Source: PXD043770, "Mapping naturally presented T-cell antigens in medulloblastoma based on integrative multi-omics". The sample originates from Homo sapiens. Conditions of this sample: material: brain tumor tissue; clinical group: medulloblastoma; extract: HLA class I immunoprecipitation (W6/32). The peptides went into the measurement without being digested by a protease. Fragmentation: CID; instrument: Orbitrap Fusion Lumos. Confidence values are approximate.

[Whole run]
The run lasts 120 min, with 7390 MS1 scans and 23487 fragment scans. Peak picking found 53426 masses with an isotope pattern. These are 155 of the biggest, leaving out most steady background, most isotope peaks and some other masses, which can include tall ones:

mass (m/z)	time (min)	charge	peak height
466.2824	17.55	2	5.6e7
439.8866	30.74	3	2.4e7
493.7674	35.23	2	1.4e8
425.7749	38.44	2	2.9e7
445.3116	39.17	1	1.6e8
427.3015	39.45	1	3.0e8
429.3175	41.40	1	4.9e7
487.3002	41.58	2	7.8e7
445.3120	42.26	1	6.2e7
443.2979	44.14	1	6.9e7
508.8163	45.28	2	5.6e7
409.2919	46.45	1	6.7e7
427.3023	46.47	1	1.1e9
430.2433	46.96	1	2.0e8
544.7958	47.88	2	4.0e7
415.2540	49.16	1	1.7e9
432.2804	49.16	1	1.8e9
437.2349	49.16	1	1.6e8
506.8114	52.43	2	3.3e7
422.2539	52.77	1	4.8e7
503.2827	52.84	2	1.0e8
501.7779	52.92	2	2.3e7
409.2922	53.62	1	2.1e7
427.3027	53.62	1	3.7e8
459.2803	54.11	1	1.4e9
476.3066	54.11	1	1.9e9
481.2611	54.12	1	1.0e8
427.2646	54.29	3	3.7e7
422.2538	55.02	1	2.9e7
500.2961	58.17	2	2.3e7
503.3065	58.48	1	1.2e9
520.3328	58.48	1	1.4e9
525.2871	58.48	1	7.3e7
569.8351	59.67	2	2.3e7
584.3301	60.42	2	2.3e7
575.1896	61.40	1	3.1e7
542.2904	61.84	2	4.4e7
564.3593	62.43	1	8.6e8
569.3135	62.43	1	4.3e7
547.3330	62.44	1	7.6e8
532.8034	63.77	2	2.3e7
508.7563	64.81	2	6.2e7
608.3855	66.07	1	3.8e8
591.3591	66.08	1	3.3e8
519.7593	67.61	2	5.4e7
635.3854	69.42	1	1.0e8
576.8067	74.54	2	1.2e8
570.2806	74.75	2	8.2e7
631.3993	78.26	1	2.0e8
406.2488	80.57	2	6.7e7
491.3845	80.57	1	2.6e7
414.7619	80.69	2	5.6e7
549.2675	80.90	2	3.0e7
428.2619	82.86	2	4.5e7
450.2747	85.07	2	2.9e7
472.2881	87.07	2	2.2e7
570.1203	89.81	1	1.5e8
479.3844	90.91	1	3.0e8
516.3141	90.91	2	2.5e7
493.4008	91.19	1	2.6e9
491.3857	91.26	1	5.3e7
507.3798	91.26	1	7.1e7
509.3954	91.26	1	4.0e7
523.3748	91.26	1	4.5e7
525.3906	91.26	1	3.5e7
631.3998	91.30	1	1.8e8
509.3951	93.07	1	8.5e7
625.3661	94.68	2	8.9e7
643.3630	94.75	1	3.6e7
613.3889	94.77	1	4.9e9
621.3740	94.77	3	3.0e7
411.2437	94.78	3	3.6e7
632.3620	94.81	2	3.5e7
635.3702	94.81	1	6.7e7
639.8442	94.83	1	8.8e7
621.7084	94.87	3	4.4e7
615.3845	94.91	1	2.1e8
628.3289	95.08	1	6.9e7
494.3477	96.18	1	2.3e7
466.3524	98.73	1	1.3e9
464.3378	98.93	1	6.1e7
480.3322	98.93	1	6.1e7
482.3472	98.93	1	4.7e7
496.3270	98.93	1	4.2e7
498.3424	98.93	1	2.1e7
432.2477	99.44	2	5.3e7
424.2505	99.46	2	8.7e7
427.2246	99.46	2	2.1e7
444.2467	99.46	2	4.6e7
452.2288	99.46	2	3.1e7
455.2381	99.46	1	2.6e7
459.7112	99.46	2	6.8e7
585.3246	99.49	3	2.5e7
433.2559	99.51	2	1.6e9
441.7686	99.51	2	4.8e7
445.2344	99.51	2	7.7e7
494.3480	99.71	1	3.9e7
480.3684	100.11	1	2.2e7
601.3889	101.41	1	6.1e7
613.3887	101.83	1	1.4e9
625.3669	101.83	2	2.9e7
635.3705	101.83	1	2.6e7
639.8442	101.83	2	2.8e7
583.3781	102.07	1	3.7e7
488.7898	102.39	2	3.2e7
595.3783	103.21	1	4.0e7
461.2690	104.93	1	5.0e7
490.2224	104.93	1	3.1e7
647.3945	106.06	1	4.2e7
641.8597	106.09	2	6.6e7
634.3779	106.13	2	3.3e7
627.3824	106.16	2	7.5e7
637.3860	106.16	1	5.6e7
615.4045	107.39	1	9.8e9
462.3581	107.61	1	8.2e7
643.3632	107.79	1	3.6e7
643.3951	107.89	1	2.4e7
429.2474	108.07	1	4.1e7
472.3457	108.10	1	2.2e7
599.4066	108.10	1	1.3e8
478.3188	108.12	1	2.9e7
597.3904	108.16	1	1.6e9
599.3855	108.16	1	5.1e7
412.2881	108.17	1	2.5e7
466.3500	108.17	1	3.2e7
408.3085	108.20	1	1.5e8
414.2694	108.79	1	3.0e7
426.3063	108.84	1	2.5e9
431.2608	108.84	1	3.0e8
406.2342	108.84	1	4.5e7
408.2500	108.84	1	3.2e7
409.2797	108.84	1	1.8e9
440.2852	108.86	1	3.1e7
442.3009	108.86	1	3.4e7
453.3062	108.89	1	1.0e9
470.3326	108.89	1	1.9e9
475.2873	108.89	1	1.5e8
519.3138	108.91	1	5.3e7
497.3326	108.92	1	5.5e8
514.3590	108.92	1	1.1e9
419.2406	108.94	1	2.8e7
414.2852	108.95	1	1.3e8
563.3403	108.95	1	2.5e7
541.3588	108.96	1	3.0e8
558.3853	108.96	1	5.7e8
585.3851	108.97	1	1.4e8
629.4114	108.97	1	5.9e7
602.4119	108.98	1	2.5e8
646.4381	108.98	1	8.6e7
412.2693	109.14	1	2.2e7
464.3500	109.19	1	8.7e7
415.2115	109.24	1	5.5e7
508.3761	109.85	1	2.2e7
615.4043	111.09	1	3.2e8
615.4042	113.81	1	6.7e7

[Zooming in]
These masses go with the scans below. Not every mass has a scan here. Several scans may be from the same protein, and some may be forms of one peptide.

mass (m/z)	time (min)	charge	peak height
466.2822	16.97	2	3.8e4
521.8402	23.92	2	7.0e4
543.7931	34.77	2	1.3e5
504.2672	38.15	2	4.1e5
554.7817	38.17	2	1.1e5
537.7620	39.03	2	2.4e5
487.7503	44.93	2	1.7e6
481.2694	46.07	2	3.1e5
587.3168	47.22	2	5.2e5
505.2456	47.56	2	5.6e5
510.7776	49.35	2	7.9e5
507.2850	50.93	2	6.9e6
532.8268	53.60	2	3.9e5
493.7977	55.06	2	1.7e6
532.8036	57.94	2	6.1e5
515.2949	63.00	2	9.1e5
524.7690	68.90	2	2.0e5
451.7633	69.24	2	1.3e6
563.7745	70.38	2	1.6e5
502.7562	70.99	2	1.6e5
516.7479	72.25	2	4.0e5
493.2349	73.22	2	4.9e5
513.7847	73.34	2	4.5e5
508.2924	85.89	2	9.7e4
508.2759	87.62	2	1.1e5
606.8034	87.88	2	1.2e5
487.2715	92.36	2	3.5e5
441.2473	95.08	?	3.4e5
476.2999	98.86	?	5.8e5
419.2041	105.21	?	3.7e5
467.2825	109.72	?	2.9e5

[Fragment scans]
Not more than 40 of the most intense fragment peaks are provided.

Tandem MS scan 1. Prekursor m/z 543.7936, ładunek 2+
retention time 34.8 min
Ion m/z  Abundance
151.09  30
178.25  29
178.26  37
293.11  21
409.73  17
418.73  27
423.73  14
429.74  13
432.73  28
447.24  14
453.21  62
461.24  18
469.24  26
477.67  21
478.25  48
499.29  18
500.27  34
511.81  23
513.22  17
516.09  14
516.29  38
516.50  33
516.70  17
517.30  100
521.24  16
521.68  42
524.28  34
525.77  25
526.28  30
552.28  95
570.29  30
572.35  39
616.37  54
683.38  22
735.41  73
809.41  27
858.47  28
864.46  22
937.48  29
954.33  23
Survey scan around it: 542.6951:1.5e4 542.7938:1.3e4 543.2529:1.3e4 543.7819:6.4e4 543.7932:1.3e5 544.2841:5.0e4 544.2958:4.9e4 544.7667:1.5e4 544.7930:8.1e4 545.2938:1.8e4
Possible sequences:
* EVNQVKEQL (firm)
Peaks accounted for: y7++ at 429.74; b4-H2O at 453.21; b8-H2O++ at 469.24; b8++ at 478.25; y4-H2O at 499.29; y4-NH3 at 500.27; y4 at 517.30; b5-H2O at 552.28; b5 at 570.29; y5 at 616.37; b7-H2O at 809.41; y7 at 858.47; b8-H2O at 937.48

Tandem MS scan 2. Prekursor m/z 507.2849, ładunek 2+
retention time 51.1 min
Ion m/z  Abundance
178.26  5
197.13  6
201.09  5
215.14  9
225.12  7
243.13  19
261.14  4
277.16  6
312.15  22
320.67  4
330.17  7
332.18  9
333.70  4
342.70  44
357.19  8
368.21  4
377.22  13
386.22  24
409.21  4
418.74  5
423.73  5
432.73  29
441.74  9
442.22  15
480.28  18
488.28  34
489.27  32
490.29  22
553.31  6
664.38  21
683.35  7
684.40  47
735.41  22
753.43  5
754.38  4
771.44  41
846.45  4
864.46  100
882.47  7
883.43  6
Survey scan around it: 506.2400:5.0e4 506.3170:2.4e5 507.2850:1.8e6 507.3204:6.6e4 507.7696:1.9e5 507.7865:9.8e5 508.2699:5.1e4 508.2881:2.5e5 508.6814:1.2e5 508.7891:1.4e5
Possible sequences:
* ELSPVRAEL (firm)
Peaks accounted for: internal PV at 197.13; internal AE at 201.09; a2 at 215.14; b2-H2O at 225.12; b2 at 243.13; y2 at 261.14; b3-H2O at 312.15; b3 at 330.17; y3 at 332.18; y6-H2O++ at 333.70; y6++ at 342.70; internal RAE at 357.19; b7-H2O++ at 368.21; b7++ at 377.22; y7++ at 386.22; b4-H2O at 409.21; b8-H2O++ at 432.73; b8++ at 441.74; y4 at 488.28; internal PVRAE at 553.31; b6-H2O at 664.38; y6 at 684.40; b7-H2O at 735.41; b7 at 753.43; y7 at 771.44; b8-H2O at 864.46; b8 at 882.47

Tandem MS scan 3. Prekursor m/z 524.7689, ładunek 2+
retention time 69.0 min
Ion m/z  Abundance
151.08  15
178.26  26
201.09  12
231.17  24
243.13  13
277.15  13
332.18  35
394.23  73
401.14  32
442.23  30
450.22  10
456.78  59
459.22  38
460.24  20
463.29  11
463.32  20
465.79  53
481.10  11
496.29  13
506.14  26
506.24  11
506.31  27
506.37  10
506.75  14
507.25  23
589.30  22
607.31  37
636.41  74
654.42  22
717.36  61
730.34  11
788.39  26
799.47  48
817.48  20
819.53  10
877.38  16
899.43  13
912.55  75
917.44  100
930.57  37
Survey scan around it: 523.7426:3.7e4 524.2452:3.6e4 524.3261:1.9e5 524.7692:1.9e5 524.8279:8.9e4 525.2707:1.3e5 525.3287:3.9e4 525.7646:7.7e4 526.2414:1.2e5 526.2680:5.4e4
Possible sequences:
* EIAQFQAEL (firm)
Peaks accounted for: b2 at 243.13; y3 at 332.18; b4 at 442.23; y4 at 460.24; b5 at 589.30; y5 at 607.31; b6 at 717.36; b7 at 788.39; b8-H2O at 899.43; b8 at 917.44
Probably co-isolated: EVAKIIYIV [z=2] - y2 at 231.17; y3 at 394.23; b6 at 654.42; b7 at 817.48; y7 at 819.53; b8 at 930.57

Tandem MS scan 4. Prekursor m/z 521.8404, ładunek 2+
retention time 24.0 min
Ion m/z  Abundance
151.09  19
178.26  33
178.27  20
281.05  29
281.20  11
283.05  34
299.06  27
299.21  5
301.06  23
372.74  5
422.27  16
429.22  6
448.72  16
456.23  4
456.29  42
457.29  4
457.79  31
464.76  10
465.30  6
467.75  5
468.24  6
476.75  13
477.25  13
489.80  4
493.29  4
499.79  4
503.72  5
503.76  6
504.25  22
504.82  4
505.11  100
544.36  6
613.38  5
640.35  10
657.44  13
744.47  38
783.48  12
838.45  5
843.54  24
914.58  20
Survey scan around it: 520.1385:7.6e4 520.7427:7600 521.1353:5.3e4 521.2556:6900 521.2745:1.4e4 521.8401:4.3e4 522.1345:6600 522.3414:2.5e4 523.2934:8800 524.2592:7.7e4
Possible sequences:
* KAVSLQRKL (firm)
Peaks accounted for: b3-H2O at 281.20; b3 at 299.21; y6++ at 372.74; y7++ at 422.27; b8++ at 456.29; y8++ at 457.79; y4 at 544.36; y5 at 657.44; y6 at 744.47; b7 at 783.48; y7 at 843.54; y8 at 914.58

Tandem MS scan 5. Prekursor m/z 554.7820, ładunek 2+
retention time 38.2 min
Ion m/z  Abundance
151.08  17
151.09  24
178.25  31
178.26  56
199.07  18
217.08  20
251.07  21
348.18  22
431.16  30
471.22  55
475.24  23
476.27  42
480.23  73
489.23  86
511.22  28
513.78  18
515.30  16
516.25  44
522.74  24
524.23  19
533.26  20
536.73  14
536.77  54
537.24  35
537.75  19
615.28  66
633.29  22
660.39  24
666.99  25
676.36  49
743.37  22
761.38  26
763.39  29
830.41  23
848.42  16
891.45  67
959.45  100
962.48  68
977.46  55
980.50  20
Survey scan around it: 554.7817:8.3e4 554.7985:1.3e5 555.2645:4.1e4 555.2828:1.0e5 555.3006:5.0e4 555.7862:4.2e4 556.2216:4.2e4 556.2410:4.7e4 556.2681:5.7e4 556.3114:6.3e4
Possible sequences:
* ETAM(+15.99)IAKSEL (firm)
Peaks accounted for: internal SE-H2O at 199.07; internal SE at 217.08; y3 at 348.18; b4-H2O at 431.16; y4 at 476.27; b9-H2O++ at 480.23; b9++ at 489.23; b6-H2O at 615.28; b6 at 633.29; y6 at 660.39; b7-H2O at 743.37; b7 at 761.38; b8-H2O at 830.41; b8 at 848.42; b9-H2O at 959.45; y9-NH3 at 962.48; b9 at 977.46

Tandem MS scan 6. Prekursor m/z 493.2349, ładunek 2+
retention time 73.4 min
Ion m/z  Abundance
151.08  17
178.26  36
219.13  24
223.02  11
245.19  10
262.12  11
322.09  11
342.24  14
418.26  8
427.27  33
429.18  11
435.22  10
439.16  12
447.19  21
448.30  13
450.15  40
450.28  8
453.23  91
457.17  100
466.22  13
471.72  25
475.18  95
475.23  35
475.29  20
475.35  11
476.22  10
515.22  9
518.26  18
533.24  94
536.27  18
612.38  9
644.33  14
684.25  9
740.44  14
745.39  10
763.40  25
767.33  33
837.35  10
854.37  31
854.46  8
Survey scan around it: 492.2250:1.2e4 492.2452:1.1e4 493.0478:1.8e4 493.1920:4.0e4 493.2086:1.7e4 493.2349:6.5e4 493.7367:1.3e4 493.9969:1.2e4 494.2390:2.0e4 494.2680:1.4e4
Possible sequences:
* EAFGQSFSI (good)
Peaks accounted for: y2 at 219.13; y4-H2O at 435.22; y4 at 453.23; b5-H2O at 515.22; b5 at 533.24; b7 at 767.33; b8-NH3 at 837.35; b8 at 854.37

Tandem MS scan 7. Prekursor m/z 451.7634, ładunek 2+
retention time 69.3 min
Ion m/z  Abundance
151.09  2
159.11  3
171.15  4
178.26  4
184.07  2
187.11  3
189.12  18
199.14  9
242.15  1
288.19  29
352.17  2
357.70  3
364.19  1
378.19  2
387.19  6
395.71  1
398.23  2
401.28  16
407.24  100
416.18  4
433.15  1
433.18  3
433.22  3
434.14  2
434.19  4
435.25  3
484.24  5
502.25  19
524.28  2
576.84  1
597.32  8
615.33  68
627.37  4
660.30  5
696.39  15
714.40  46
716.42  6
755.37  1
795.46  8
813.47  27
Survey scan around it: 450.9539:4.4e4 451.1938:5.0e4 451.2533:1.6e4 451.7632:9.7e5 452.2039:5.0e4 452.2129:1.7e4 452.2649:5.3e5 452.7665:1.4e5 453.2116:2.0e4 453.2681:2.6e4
Possible sequences:
* SVSDIIVVA (firm)
Peaks accounted for: a2 at 159.11; internal VV-CO at 171.15; b2 at 187.11; y2 at 189.12; internal VV at 199.14; y3 at 288.19; y4 at 401.28; b5-H2O at 484.24; b5 at 502.25; b6-H2O at 597.32; b6 at 615.33; b7-H2O at 696.39; b7 at 714.40; y7 at 716.42; b8-H2O at 795.46; b8 at 813.47

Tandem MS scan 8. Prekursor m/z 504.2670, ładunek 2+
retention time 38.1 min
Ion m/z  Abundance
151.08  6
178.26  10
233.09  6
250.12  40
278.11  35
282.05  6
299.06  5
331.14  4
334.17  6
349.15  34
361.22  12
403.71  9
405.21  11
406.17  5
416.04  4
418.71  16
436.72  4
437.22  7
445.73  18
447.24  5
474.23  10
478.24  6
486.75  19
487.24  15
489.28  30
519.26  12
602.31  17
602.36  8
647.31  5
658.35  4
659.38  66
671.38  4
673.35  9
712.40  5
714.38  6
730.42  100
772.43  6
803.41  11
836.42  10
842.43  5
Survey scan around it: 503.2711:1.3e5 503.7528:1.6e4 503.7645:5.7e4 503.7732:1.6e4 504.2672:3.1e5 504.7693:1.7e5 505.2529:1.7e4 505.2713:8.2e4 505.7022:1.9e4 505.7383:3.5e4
Possible sequences:
* NYAGLQRSV (firm)
Peaks accounted for: a2 at 250.12; b2 at 278.11; b3-H2O at 331.14; b3 at 349.15; y3 at 361.22; internal YAGL at 405.21; b4 at 406.17; b8-H2O++ at 436.72; b8-NH3++ at 437.22; b8++ at 445.73; y8++ at 447.24; y4 at 489.28; b5 at 519.26; y5 at 602.36; b6 at 647.31; y6 at 659.38; y7-H2O at 712.40; y7 at 730.42; b7 at 803.41

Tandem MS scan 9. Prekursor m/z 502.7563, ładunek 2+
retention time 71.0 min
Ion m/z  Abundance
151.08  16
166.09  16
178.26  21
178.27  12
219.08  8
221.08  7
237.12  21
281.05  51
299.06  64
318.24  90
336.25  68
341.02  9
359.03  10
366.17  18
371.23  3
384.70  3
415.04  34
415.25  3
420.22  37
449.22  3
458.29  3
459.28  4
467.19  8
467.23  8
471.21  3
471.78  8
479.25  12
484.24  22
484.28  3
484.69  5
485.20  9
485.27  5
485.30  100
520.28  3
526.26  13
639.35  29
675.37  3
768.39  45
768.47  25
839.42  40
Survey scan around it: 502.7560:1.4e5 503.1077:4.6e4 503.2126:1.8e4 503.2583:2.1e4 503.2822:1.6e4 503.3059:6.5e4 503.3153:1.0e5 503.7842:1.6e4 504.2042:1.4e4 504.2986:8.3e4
Possible sequences:
* QSNPVLEAF (firm)
Peaks accounted for: y1 at 166.09; y2 at 237.12; y3 at 366.17; y4 at 479.25; b5 at 526.26; b6 at 639.35; y6 at 675.37; b7 at 768.39; b8 at 839.42

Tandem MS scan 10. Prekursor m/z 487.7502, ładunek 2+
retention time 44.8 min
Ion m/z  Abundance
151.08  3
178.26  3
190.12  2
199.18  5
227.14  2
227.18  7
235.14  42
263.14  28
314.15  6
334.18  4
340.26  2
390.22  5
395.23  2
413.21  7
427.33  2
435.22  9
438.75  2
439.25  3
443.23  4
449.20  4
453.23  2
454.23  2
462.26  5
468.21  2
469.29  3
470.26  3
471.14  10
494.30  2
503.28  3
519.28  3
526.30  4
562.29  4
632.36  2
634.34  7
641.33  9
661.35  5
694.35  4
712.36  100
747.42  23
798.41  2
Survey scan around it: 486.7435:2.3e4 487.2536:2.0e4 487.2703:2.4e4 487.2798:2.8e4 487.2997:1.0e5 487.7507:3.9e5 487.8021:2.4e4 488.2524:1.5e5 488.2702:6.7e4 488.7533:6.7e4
Possible sequences:
* YVADLVHSA (firm)
Peaks accounted for: a2 at 235.14; b2 at 263.14; y3 at 314.15; b3 at 334.18; y4 at 413.21; b4 at 449.20; y5 at 526.30; b5 at 562.29; y6 at 641.33; b6 at 661.35; y7-H2O at 694.35; y7 at 712.36; b7 at 798.41

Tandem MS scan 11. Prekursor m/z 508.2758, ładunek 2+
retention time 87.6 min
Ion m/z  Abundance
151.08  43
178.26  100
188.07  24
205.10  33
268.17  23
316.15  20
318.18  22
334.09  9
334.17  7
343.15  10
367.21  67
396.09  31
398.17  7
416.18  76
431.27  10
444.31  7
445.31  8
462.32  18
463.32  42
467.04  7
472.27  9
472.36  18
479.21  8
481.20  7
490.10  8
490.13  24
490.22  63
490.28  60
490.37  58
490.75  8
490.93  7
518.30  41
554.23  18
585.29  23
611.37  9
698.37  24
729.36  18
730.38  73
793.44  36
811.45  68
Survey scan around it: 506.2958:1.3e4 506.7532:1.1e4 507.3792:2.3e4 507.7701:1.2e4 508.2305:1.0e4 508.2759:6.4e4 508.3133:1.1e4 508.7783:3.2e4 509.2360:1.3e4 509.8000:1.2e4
Possible sequences:
* VSVPDSLLW (firm)
Peaks accounted for: y1 at 205.10; b3-H2O at 268.17; internal DSL at 316.15; y2 at 318.18; y3 at 431.27; y4 at 518.30; b6 at 585.29; b7 at 698.37; y6 at 730.38; b8-H2O at 793.44; b8 at 811.45

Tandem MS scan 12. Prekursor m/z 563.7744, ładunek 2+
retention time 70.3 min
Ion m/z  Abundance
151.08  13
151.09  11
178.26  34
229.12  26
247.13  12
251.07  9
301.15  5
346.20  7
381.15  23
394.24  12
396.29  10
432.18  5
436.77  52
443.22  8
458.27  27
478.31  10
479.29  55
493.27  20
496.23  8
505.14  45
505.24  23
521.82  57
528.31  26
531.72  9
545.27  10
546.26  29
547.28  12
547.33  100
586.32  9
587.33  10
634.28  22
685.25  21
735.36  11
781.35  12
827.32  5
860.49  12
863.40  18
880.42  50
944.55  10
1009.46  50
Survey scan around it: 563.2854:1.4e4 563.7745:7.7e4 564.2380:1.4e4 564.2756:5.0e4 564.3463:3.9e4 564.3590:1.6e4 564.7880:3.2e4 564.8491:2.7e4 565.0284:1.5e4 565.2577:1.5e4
Possible sequences:
* EVYAGNFVEV (firm)
Peaks accounted for: b2 at 229.12; y2 at 247.13; y3 at 346.20; y4 at 493.27; b6 at 634.28; y7 at 735.36; b7 at 781.35; b8-NH3 at 863.40; b8 at 880.42; b9 at 1009.46

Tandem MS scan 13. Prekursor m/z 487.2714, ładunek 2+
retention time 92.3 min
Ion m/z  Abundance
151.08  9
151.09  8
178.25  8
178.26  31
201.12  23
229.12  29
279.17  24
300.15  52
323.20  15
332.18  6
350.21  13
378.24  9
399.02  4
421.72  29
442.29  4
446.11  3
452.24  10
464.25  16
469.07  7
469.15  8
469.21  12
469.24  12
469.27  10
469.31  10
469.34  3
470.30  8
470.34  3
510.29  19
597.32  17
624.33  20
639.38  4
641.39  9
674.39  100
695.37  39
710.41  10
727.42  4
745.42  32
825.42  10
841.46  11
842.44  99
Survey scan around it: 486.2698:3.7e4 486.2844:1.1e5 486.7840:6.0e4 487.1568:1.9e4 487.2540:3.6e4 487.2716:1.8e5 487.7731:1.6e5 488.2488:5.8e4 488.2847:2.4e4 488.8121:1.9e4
Possible sequences:
* DLAPINAFI (firm)
Peaks accounted for: a2 at 201.12; b2 at 229.12; y2 at 279.17; b3 at 300.15; y3 at 350.21; y4 at 464.25; b5 at 510.29; b6 at 624.33; y6 at 674.39; b7 at 695.37; y7 at 745.42; b8-NH3 at 825.42; b8 at 842.44

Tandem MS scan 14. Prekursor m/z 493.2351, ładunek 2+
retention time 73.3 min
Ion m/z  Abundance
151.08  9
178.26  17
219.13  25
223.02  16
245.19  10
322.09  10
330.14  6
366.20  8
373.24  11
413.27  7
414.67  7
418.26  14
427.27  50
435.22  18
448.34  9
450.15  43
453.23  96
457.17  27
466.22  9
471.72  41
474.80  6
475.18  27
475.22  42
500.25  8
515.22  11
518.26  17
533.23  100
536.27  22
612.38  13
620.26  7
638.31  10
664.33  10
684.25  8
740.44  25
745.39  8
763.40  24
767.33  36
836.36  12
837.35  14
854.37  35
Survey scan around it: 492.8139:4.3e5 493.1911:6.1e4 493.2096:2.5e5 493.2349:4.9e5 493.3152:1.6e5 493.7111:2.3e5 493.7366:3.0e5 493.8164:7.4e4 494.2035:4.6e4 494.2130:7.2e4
Same precursor as scan 6 and at about the same time. The peaks in common include scan 6's b5, b7, b8, y2 and y4.
Possible sequences:
* EAFGQSFSI (firm)
Peaks accounted for: y2 at 219.13; b3-H2O at 330.14; y3 at 366.20; y4-H2O at 435.22; y4 at 453.23; b5-H2O at 515.22; b5 at 533.23; b6 at 620.26; y6 at 638.31; b7 at 767.33; b8-H2O at 836.36; b8 at 854.37

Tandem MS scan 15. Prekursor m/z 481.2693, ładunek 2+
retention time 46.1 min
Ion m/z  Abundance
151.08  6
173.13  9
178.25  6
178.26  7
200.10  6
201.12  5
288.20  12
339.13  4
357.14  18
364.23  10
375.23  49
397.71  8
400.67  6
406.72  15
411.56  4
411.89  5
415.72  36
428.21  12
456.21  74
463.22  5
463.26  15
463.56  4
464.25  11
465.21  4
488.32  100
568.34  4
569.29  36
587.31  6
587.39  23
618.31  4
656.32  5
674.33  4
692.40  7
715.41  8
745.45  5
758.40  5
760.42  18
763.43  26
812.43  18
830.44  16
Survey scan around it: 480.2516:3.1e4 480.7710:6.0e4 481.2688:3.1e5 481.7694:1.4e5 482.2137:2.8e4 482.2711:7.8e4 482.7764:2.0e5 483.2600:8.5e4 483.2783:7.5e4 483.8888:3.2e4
Possible sequences:
* ESSAVLSRI (firm)
Peaks accounted for: internal LS-CO at 173.13; internal LS at 201.12; y2 at 288.20; b4-H2O at 357.14; y7-H2O++ at 364.23; y3 at 375.23; b8-H2O++ at 406.72; b8++ at 415.72; b5-H2O at 456.21; y4 at 488.32; b6-H2O at 569.29; b6 at 587.31; y5 at 587.39; b7-H2O at 656.32; b7 at 674.33; y7 at 745.45; b8-H2O at 812.43; b8 at 830.44

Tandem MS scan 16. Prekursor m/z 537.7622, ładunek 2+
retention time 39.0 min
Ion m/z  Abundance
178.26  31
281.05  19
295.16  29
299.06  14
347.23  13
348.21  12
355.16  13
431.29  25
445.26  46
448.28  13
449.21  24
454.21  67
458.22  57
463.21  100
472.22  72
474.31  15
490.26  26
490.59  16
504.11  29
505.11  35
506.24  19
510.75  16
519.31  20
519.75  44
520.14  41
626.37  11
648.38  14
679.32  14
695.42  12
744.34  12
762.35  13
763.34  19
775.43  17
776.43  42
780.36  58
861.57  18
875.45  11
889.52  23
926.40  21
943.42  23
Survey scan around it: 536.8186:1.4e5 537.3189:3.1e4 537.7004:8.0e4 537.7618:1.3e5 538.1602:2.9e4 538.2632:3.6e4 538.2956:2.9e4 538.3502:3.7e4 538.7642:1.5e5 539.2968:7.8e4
Possible sequences:
* QRYSGSTYL (good)
Peaks accounted for: y2 at 295.16; b8-H2O++ at 463.21; b8++ at 472.22; b6 at 679.32; b7-H2O at 762.35; b7-NH3 at 763.34; b7 at 780.36; b8-NH3 at 926.40; b8 at 943.42
Probably co-isolated: ALIQQATTVK [z=2] - y3 at 347.23; y4 at 448.28; y5 at 519.31; y7 at 775.43

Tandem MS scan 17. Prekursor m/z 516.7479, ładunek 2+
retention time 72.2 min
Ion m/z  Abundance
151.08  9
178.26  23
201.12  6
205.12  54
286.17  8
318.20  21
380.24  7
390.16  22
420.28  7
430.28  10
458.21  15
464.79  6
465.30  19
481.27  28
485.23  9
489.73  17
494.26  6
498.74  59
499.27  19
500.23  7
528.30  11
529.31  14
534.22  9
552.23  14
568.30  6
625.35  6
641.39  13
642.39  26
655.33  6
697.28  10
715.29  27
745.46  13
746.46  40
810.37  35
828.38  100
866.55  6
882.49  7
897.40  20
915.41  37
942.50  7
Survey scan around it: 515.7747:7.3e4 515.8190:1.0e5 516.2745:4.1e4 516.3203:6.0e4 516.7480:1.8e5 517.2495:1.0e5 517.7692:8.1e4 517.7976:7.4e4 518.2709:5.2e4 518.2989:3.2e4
Possible sequences:
* ETFSSYISV (firm)
Peaks accounted for: internal IS at 201.12; y2 at 205.12; y3 at 318.20; y4 at 481.27; b5-H2O at 534.22; b5 at 552.23; y5 at 568.30; y6 at 655.33; b6-H2O at 697.28; b6 at 715.29; b7-H2O at 810.37; b7 at 828.38; b8-H2O at 897.40; b8 at 915.41

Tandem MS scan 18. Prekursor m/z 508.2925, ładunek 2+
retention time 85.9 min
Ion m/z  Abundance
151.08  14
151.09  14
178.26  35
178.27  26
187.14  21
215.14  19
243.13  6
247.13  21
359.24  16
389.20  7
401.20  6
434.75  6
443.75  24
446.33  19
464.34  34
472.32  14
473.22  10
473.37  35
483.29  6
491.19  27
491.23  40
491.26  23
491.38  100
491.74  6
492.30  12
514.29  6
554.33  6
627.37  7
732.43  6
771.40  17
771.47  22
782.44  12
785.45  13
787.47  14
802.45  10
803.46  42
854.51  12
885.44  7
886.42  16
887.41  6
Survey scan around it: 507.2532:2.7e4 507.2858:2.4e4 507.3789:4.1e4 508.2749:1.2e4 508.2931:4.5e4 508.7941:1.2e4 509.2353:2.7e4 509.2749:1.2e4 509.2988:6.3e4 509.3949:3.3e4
Possible sequences:
* TIEEALARL (tentative)
* DLIDSLRAL (speculative)
Peaks accounted for under the best match: a2 at 187.14; b2 at 215.14; y3 at 359.24; y4 at 472.32; b4 at 473.22

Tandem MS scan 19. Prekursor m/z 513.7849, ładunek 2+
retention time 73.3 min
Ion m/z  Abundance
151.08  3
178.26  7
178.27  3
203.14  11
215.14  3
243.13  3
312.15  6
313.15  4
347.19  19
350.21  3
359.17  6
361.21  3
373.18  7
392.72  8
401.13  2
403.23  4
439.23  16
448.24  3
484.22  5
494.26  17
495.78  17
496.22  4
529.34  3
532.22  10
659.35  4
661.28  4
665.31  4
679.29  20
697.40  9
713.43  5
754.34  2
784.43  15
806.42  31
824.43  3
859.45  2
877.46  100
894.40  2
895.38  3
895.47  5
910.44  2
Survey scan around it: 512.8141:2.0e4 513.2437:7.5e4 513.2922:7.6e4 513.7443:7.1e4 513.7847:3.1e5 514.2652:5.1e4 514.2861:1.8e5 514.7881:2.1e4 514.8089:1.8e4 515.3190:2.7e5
Possible sequences:
* ELSPHIFAL (firm)
Peaks accounted for: y2 at 203.14; a2 at 215.14; b2 at 243.13; b3-H2O at 312.15; y3 at 350.21; y7++ at 392.72; b8-H2O++ at 439.23; b8++ at 448.24; b6-H2O at 659.35; y6 at 697.40; y7 at 784.43; b7-H2O at 806.42; b7 at 824.43; b8-H2O at 877.46; b8 at 895.47

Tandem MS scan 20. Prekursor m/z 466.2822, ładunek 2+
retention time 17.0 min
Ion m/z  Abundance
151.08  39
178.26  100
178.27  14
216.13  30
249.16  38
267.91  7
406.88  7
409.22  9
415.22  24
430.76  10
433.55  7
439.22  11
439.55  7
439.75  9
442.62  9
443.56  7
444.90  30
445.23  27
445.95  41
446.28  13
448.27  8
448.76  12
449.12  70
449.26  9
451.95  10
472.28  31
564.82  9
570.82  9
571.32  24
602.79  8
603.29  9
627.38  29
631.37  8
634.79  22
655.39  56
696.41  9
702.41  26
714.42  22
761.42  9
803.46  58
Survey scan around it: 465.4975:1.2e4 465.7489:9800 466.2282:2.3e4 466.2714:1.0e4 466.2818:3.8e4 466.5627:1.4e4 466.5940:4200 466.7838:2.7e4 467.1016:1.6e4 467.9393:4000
Possible sequences:
* KTANIVSKA (firm)
Peaks accounted for: b6 at 627.38; y6 at 631.37; b7-H2O at 696.41; y7 at 702.41; b7 at 714.42; y8 at 803.46

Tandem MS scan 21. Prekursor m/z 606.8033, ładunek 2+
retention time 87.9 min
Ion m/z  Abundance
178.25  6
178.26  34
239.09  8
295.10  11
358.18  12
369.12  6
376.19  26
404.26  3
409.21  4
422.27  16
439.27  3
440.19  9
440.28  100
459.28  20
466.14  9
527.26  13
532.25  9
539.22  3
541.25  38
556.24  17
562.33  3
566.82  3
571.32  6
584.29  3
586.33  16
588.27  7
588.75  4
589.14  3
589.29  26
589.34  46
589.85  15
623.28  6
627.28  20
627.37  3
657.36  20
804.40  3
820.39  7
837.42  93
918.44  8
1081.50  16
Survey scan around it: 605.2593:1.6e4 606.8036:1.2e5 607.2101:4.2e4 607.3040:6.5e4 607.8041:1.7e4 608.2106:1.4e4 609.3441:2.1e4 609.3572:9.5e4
Possible sequences:
* EVFPLAM(+15.99)NYL (firm)
Peaks accounted for: b3-H2O at 358.18; b3 at 376.19; y3 at 409.21; y4-NH3 at 539.22; y4 at 556.24; b5 at 586.33; y5 at 627.28; b6 at 657.36; b7 at 804.40; y7-NH3 at 820.39; y7 at 837.42; b8 at 918.44; b9 at 1081.50

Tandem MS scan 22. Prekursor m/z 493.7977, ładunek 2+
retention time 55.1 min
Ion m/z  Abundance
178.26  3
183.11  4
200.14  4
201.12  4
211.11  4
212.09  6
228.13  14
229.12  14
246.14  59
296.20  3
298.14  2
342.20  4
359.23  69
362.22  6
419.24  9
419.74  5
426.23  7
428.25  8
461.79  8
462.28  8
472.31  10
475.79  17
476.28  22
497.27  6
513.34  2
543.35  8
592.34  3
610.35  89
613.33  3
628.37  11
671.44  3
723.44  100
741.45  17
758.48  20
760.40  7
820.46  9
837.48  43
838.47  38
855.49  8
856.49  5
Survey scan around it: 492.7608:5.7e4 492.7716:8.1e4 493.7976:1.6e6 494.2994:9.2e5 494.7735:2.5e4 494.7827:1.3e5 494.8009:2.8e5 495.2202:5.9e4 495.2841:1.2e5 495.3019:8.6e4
Possible sequences:
* EVSKAIINI (firm)
Peaks accounted for: internal KA at 200.14; a2 at 201.12; b2-H2O at 211.11; y2-H2O at 228.13; b2 at 229.12; y2 at 246.14; b3-H2O at 298.14; y3-NH3 at 342.20; y3 at 359.23; b7-H2O++ at 362.22; b8-H2O++ at 419.24; b8-NH3++ at 419.74; b4-H2O at 426.23; b8++ at 428.25; y4 at 472.31; b5-H2O at 497.27; y5 at 543.35; b6-H2O at 610.35; b6 at 628.37; y6 at 671.44; b7-H2O at 723.44; b7 at 741.45; y7 at 758.48; b8-H2O at 837.48; b8-NH3 at 838.47; b8 at 855.49

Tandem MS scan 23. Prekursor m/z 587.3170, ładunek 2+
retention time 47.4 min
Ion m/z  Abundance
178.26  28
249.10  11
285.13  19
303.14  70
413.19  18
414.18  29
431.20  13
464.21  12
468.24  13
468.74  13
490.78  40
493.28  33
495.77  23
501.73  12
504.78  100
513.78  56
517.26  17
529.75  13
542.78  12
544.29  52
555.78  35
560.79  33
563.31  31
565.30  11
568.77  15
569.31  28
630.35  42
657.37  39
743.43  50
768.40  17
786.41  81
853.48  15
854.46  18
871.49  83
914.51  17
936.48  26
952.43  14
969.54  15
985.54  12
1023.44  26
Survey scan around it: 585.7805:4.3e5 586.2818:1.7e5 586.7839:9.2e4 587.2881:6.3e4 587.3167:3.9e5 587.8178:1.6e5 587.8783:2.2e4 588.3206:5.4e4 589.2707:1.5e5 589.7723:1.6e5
Possible sequences:
* STAKEIIQHF (firm)
Peaks accounted for: y2-H2O at 285.13; y2 at 303.14; y3-H2O at 413.19; y3-NH3 at 414.18; y3 at 431.20; y8++ at 493.28; b9-H2O++ at 495.77; b9++ at 504.78; b5 at 517.26; y4 at 544.29; b6 at 630.35; y5 at 657.37; b7 at 743.43; y6-H2O at 768.40; y6 at 786.41; b8-H2O at 853.48; b8-NH3 at 854.46; b8 at 871.49; y7 at 914.51; y8 at 985.54

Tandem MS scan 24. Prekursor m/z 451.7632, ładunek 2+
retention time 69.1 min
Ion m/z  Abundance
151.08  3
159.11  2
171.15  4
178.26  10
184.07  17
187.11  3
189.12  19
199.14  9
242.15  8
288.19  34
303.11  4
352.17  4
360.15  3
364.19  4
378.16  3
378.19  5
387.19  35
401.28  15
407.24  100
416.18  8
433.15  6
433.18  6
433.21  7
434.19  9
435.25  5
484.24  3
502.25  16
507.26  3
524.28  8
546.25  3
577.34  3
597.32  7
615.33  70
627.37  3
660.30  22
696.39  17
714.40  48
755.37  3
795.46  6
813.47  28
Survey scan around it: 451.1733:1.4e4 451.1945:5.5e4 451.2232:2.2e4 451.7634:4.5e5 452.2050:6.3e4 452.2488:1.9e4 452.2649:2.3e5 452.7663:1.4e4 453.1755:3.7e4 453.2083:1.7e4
Same precursor as scan 7 and at about the same time. The peaks in common include that scan's b2, b5, b6, b7, b8, y2, y3 and y4.
Possible sequences:
* SVSDIIVVA (firm)
Peaks accounted for: a2 at 159.11; internal VV-CO at 171.15; b2 at 187.11; y2 at 189.12; internal VV at 199.14; y3 at 288.19; y4 at 401.28; b5-H2O at 484.24; b5 at 502.25; b6-H2O at 597.32; b6 at 615.33; b7-H2O at 696.39; b7 at 714.40; b8-H2O at 795.46; b8 at 813.47

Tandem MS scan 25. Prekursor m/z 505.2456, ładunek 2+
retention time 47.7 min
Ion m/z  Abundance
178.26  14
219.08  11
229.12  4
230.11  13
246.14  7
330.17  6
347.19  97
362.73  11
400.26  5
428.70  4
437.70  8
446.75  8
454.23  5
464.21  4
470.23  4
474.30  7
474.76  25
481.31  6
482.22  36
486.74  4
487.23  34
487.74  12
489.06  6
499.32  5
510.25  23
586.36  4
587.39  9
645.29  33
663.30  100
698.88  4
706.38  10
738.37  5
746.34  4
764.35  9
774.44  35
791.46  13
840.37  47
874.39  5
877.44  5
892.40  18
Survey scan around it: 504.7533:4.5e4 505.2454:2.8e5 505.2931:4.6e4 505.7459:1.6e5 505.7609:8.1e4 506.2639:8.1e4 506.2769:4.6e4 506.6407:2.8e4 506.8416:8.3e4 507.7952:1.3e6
Possible sequences:
* ESSPVYTQV (firm)
Peaks accounted for: y2-NH3 at 229.12; internal TQ at 230.11; y2 at 246.14; y3-NH3 at 330.17; y3 at 347.19; b5-H2O at 482.22; y4 at 510.25; b6-H2O at 645.29; b6 at 663.30; y6 at 706.38; b7-H2O at 746.34; b7 at 764.35; b8-H2O at 874.39; b8 at 892.40

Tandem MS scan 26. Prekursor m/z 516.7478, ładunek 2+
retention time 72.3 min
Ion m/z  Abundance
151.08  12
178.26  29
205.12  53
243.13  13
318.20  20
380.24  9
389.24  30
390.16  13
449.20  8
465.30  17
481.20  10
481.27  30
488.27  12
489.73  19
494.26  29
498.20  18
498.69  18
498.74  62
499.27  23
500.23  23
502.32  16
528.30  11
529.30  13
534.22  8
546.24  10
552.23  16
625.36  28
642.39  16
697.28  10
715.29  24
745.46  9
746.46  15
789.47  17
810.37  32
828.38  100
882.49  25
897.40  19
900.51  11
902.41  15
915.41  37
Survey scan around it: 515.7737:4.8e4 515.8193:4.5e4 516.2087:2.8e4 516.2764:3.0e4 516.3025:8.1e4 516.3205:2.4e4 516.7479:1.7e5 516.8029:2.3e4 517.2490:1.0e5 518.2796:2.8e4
The same precursor as scan 17 and at about the same time. The peaks in common include that scan's b5, b6, b7, b8, y2, y3 and y4.
Possible sequences:
* ETFSSYISV (firm)
Peaks accounted for: y2 at 205.12; y3 at 318.20; y4 at 481.27; b5-H2O at 534.22; b5 at 552.23; b6-H2O at 697.28; b6 at 715.29; b7-H2O at 810.37; b7 at 828.38; b8-H2O at 897.40; b8 at 915.41

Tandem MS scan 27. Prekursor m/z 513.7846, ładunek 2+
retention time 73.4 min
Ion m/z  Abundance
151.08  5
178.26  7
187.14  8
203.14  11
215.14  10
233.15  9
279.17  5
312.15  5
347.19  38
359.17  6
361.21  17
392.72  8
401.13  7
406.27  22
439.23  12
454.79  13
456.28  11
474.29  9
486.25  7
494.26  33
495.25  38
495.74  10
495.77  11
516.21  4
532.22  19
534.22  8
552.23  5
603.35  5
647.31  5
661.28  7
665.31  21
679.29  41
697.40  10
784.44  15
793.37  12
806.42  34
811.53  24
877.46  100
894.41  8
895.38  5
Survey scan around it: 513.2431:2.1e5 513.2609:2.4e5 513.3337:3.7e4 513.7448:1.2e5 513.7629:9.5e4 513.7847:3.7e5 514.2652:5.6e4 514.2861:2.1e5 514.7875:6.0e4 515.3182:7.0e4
Same precursor as scan 19 and at about the same time. The peaks in common include that scan's y2, y6, y7 and y7++.
Possible sequences:
* ELSPHIFAL (good)
Peaks accounted for: y2 at 203.14; a2 at 215.14; b3-H2O at 312.15; y7++ at 392.72; b8-H2O++ at 439.23; y6 at 697.40; y7 at 784.44; b7-H2O at 806.42; b8-H2O at 877.46

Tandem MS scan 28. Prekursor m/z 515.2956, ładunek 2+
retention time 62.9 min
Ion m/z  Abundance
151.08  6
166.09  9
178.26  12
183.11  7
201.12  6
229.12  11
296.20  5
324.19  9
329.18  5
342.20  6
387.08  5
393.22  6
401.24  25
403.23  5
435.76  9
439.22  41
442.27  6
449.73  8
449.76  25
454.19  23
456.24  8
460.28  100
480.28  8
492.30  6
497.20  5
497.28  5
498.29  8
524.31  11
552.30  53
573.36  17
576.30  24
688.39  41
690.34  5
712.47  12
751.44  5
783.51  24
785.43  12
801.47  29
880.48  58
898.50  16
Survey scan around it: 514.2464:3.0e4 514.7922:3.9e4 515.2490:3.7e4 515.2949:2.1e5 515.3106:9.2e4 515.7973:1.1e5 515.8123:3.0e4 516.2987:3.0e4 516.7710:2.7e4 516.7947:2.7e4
Possible sequences:
* EVIDLKAEI (firm)
Peaks accounted for: a2 at 201.12; b2 at 229.12; b3-H2O at 324.19; internal KAE at 329.18; b3 at 342.20; y7++ at 401.24; b4-H2O at 439.22; y4-H2O at 442.27; y4 at 460.28; b5-H2O at 552.30; y5 at 573.36; y6 at 688.39; b7-H2O at 751.44; y7 at 801.47; b8-H2O at 880.48

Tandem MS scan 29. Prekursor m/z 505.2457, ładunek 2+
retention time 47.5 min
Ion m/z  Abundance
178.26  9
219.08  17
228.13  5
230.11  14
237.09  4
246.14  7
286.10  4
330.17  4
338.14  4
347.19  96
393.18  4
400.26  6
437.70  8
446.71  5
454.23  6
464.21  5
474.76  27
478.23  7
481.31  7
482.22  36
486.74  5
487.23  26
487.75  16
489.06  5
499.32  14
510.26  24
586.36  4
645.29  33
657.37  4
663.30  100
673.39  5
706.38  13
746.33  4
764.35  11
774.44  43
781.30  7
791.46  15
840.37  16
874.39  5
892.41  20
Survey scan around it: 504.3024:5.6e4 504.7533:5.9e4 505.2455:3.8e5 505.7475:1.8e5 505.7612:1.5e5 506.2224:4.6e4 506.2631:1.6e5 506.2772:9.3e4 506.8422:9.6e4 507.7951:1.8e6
The same precursor as scan 25 and at about the same time. Recurring here: that scan's b6, b7, b8, y2, y3, y4 and y6.
Possible sequences:
* ESSPVYTQV (firm)
Peaks accounted for: y2-H2O at 228.13; internal TQ at 230.11; y2 at 246.14; b3-H2O at 286.10; y3-NH3 at 330.17; y3 at 347.19; internal YTQ at 393.18; b5-H2O at 482.22; y4 at 510.26; b6-H2O at 645.29; b6 at 663.30; y6 at 706.38; b7-H2O at 746.33; b7 at 764.35; b8-H2O at 874.39; b8 at 892.41

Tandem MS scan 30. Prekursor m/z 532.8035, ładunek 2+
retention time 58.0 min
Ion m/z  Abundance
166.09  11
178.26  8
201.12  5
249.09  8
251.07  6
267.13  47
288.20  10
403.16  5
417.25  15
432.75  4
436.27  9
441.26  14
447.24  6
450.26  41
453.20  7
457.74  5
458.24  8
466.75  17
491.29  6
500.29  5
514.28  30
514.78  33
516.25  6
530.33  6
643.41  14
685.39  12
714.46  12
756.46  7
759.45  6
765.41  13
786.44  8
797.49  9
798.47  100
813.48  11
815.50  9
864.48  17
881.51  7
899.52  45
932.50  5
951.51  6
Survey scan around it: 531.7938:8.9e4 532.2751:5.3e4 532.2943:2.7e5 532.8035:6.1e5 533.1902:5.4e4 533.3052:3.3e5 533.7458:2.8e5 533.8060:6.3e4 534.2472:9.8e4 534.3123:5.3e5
Possible sequences:
* ISVKQEITF (firm)
Peaks accounted for: y1 at 166.09; b2 at 201.12; y2 at 267.13; y7++ at 432.75; b8-H2O++ at 441.26; b8++ at 450.26; b6 at 685.39; y6 at 765.41; b7 at 798.47; y7 at 864.48; b8-H2O at 881.51; b8 at 899.52; y8 at 951.51
Probably co-isolated: M(+15.99)TTAILERL [z=2] - b2 at 249.09; y2 at 288.20; y3 at 417.25; y4 at 530.33; y5 at 643.41; y6 at 714.46; y7 at 815.50

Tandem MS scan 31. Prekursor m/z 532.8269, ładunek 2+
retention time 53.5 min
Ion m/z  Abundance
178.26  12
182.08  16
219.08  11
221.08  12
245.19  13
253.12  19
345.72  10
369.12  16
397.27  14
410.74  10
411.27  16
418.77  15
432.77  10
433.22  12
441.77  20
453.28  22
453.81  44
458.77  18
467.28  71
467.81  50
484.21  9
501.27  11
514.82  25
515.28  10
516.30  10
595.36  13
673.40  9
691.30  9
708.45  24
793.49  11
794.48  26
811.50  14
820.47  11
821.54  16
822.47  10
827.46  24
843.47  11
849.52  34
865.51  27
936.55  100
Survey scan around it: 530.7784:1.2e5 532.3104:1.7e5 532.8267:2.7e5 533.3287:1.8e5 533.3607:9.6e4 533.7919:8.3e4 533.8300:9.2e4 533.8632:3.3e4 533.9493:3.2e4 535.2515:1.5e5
Possible sequences:
* KSTSRIFLL (firm)
Peaks accounted for: y2 at 245.19; b7++ at 410.74; b8-NH3++ at 458.77; b8++ at 467.28; b6 at 673.40; b7 at 820.47; y7 at 849.52; y8 at 936.55

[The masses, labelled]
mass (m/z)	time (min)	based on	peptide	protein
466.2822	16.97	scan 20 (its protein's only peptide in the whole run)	KTANIVSKA	CRYBG3 (rests on one peptide)
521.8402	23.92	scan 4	KAVSLQRKL	ZNF638
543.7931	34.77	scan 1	EVNQVKEQL	MYO1B
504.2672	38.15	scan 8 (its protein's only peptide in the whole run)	NYAGLQRSV	GUSB (rests on one peptide)
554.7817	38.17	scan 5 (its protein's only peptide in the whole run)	ETAM(+15.99)IAKSEL	STRN (rests on one peptide)
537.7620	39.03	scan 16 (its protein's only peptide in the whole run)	QRYSGSTYL	PMS1 (rests on one peptide)
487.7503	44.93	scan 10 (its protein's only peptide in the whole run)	YVADLVHSA	MYADM (rests on one peptide)
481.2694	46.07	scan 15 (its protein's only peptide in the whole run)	ESSAVLSRI	DENND2B (rests on one peptide)
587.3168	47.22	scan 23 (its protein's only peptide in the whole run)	STAKEIIQHF	FTSJ1 (rests on one peptide)
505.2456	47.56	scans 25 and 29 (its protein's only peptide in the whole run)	ESSPVYTQV	C2CD3 (rests on one peptide)
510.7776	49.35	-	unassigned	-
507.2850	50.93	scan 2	ELSPVRAEL	MCMBP
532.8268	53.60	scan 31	KSTSRIFLL	MYO1B
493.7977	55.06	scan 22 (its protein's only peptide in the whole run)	EVSKAIINI	GIN1 (rests on one peptide)
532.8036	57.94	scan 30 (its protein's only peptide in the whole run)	ISVKQEITF	ZNF148 (rests on one peptide)
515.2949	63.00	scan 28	EVIDLKAEI	BICD1
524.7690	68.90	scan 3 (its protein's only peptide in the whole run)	EIAQFQAEL	GOLGA3 (rests on one peptide)
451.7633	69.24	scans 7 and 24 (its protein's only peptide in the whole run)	SVSDIIVVA	TMEM98 (rests on one peptide)
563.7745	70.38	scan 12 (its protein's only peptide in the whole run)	EVYAGNFVEV	DNAJB11 (rests on one peptide)
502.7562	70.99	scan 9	QSNPVLEAF	MYO1B (or a close relative)
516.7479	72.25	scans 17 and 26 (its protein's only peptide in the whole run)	ETFSSYISV	TRAPPC13 (rests on one peptide)
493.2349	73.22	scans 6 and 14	EAFGQSFSI	BICD1
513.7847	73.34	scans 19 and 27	ELSPHIFAL	MYO1B
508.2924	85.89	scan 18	TIEEALARL (uncertain)	SASH1, if the peptide is right
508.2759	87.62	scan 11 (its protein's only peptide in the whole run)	VSVPDSLLW	KCTD12 (rests on one peptide)
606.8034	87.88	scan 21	EVFPLAM(+15.99)NYL	CCND2 (or a close relative)
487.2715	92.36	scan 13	DLAPINAFI	UBA1
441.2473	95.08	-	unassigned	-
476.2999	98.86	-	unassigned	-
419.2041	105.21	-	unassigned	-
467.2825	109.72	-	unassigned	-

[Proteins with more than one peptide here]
- Scans 1, 9, 19, 27 and 31: 4 peptides of Unconventional myosin-Ib (MYO1B, O43795). These scans cover residues 79-87, 134-142, 144-152 and 1002-1010 of its 1136 residues. 1 of the peptides could also come from a close relative.
- Scans 6, 14 and 28: 2 peptides of Protein bicaudal D homolog 1 (BICD1, Q96G01). These scans cover residues 71-79 and 426-434 of its 975 residues.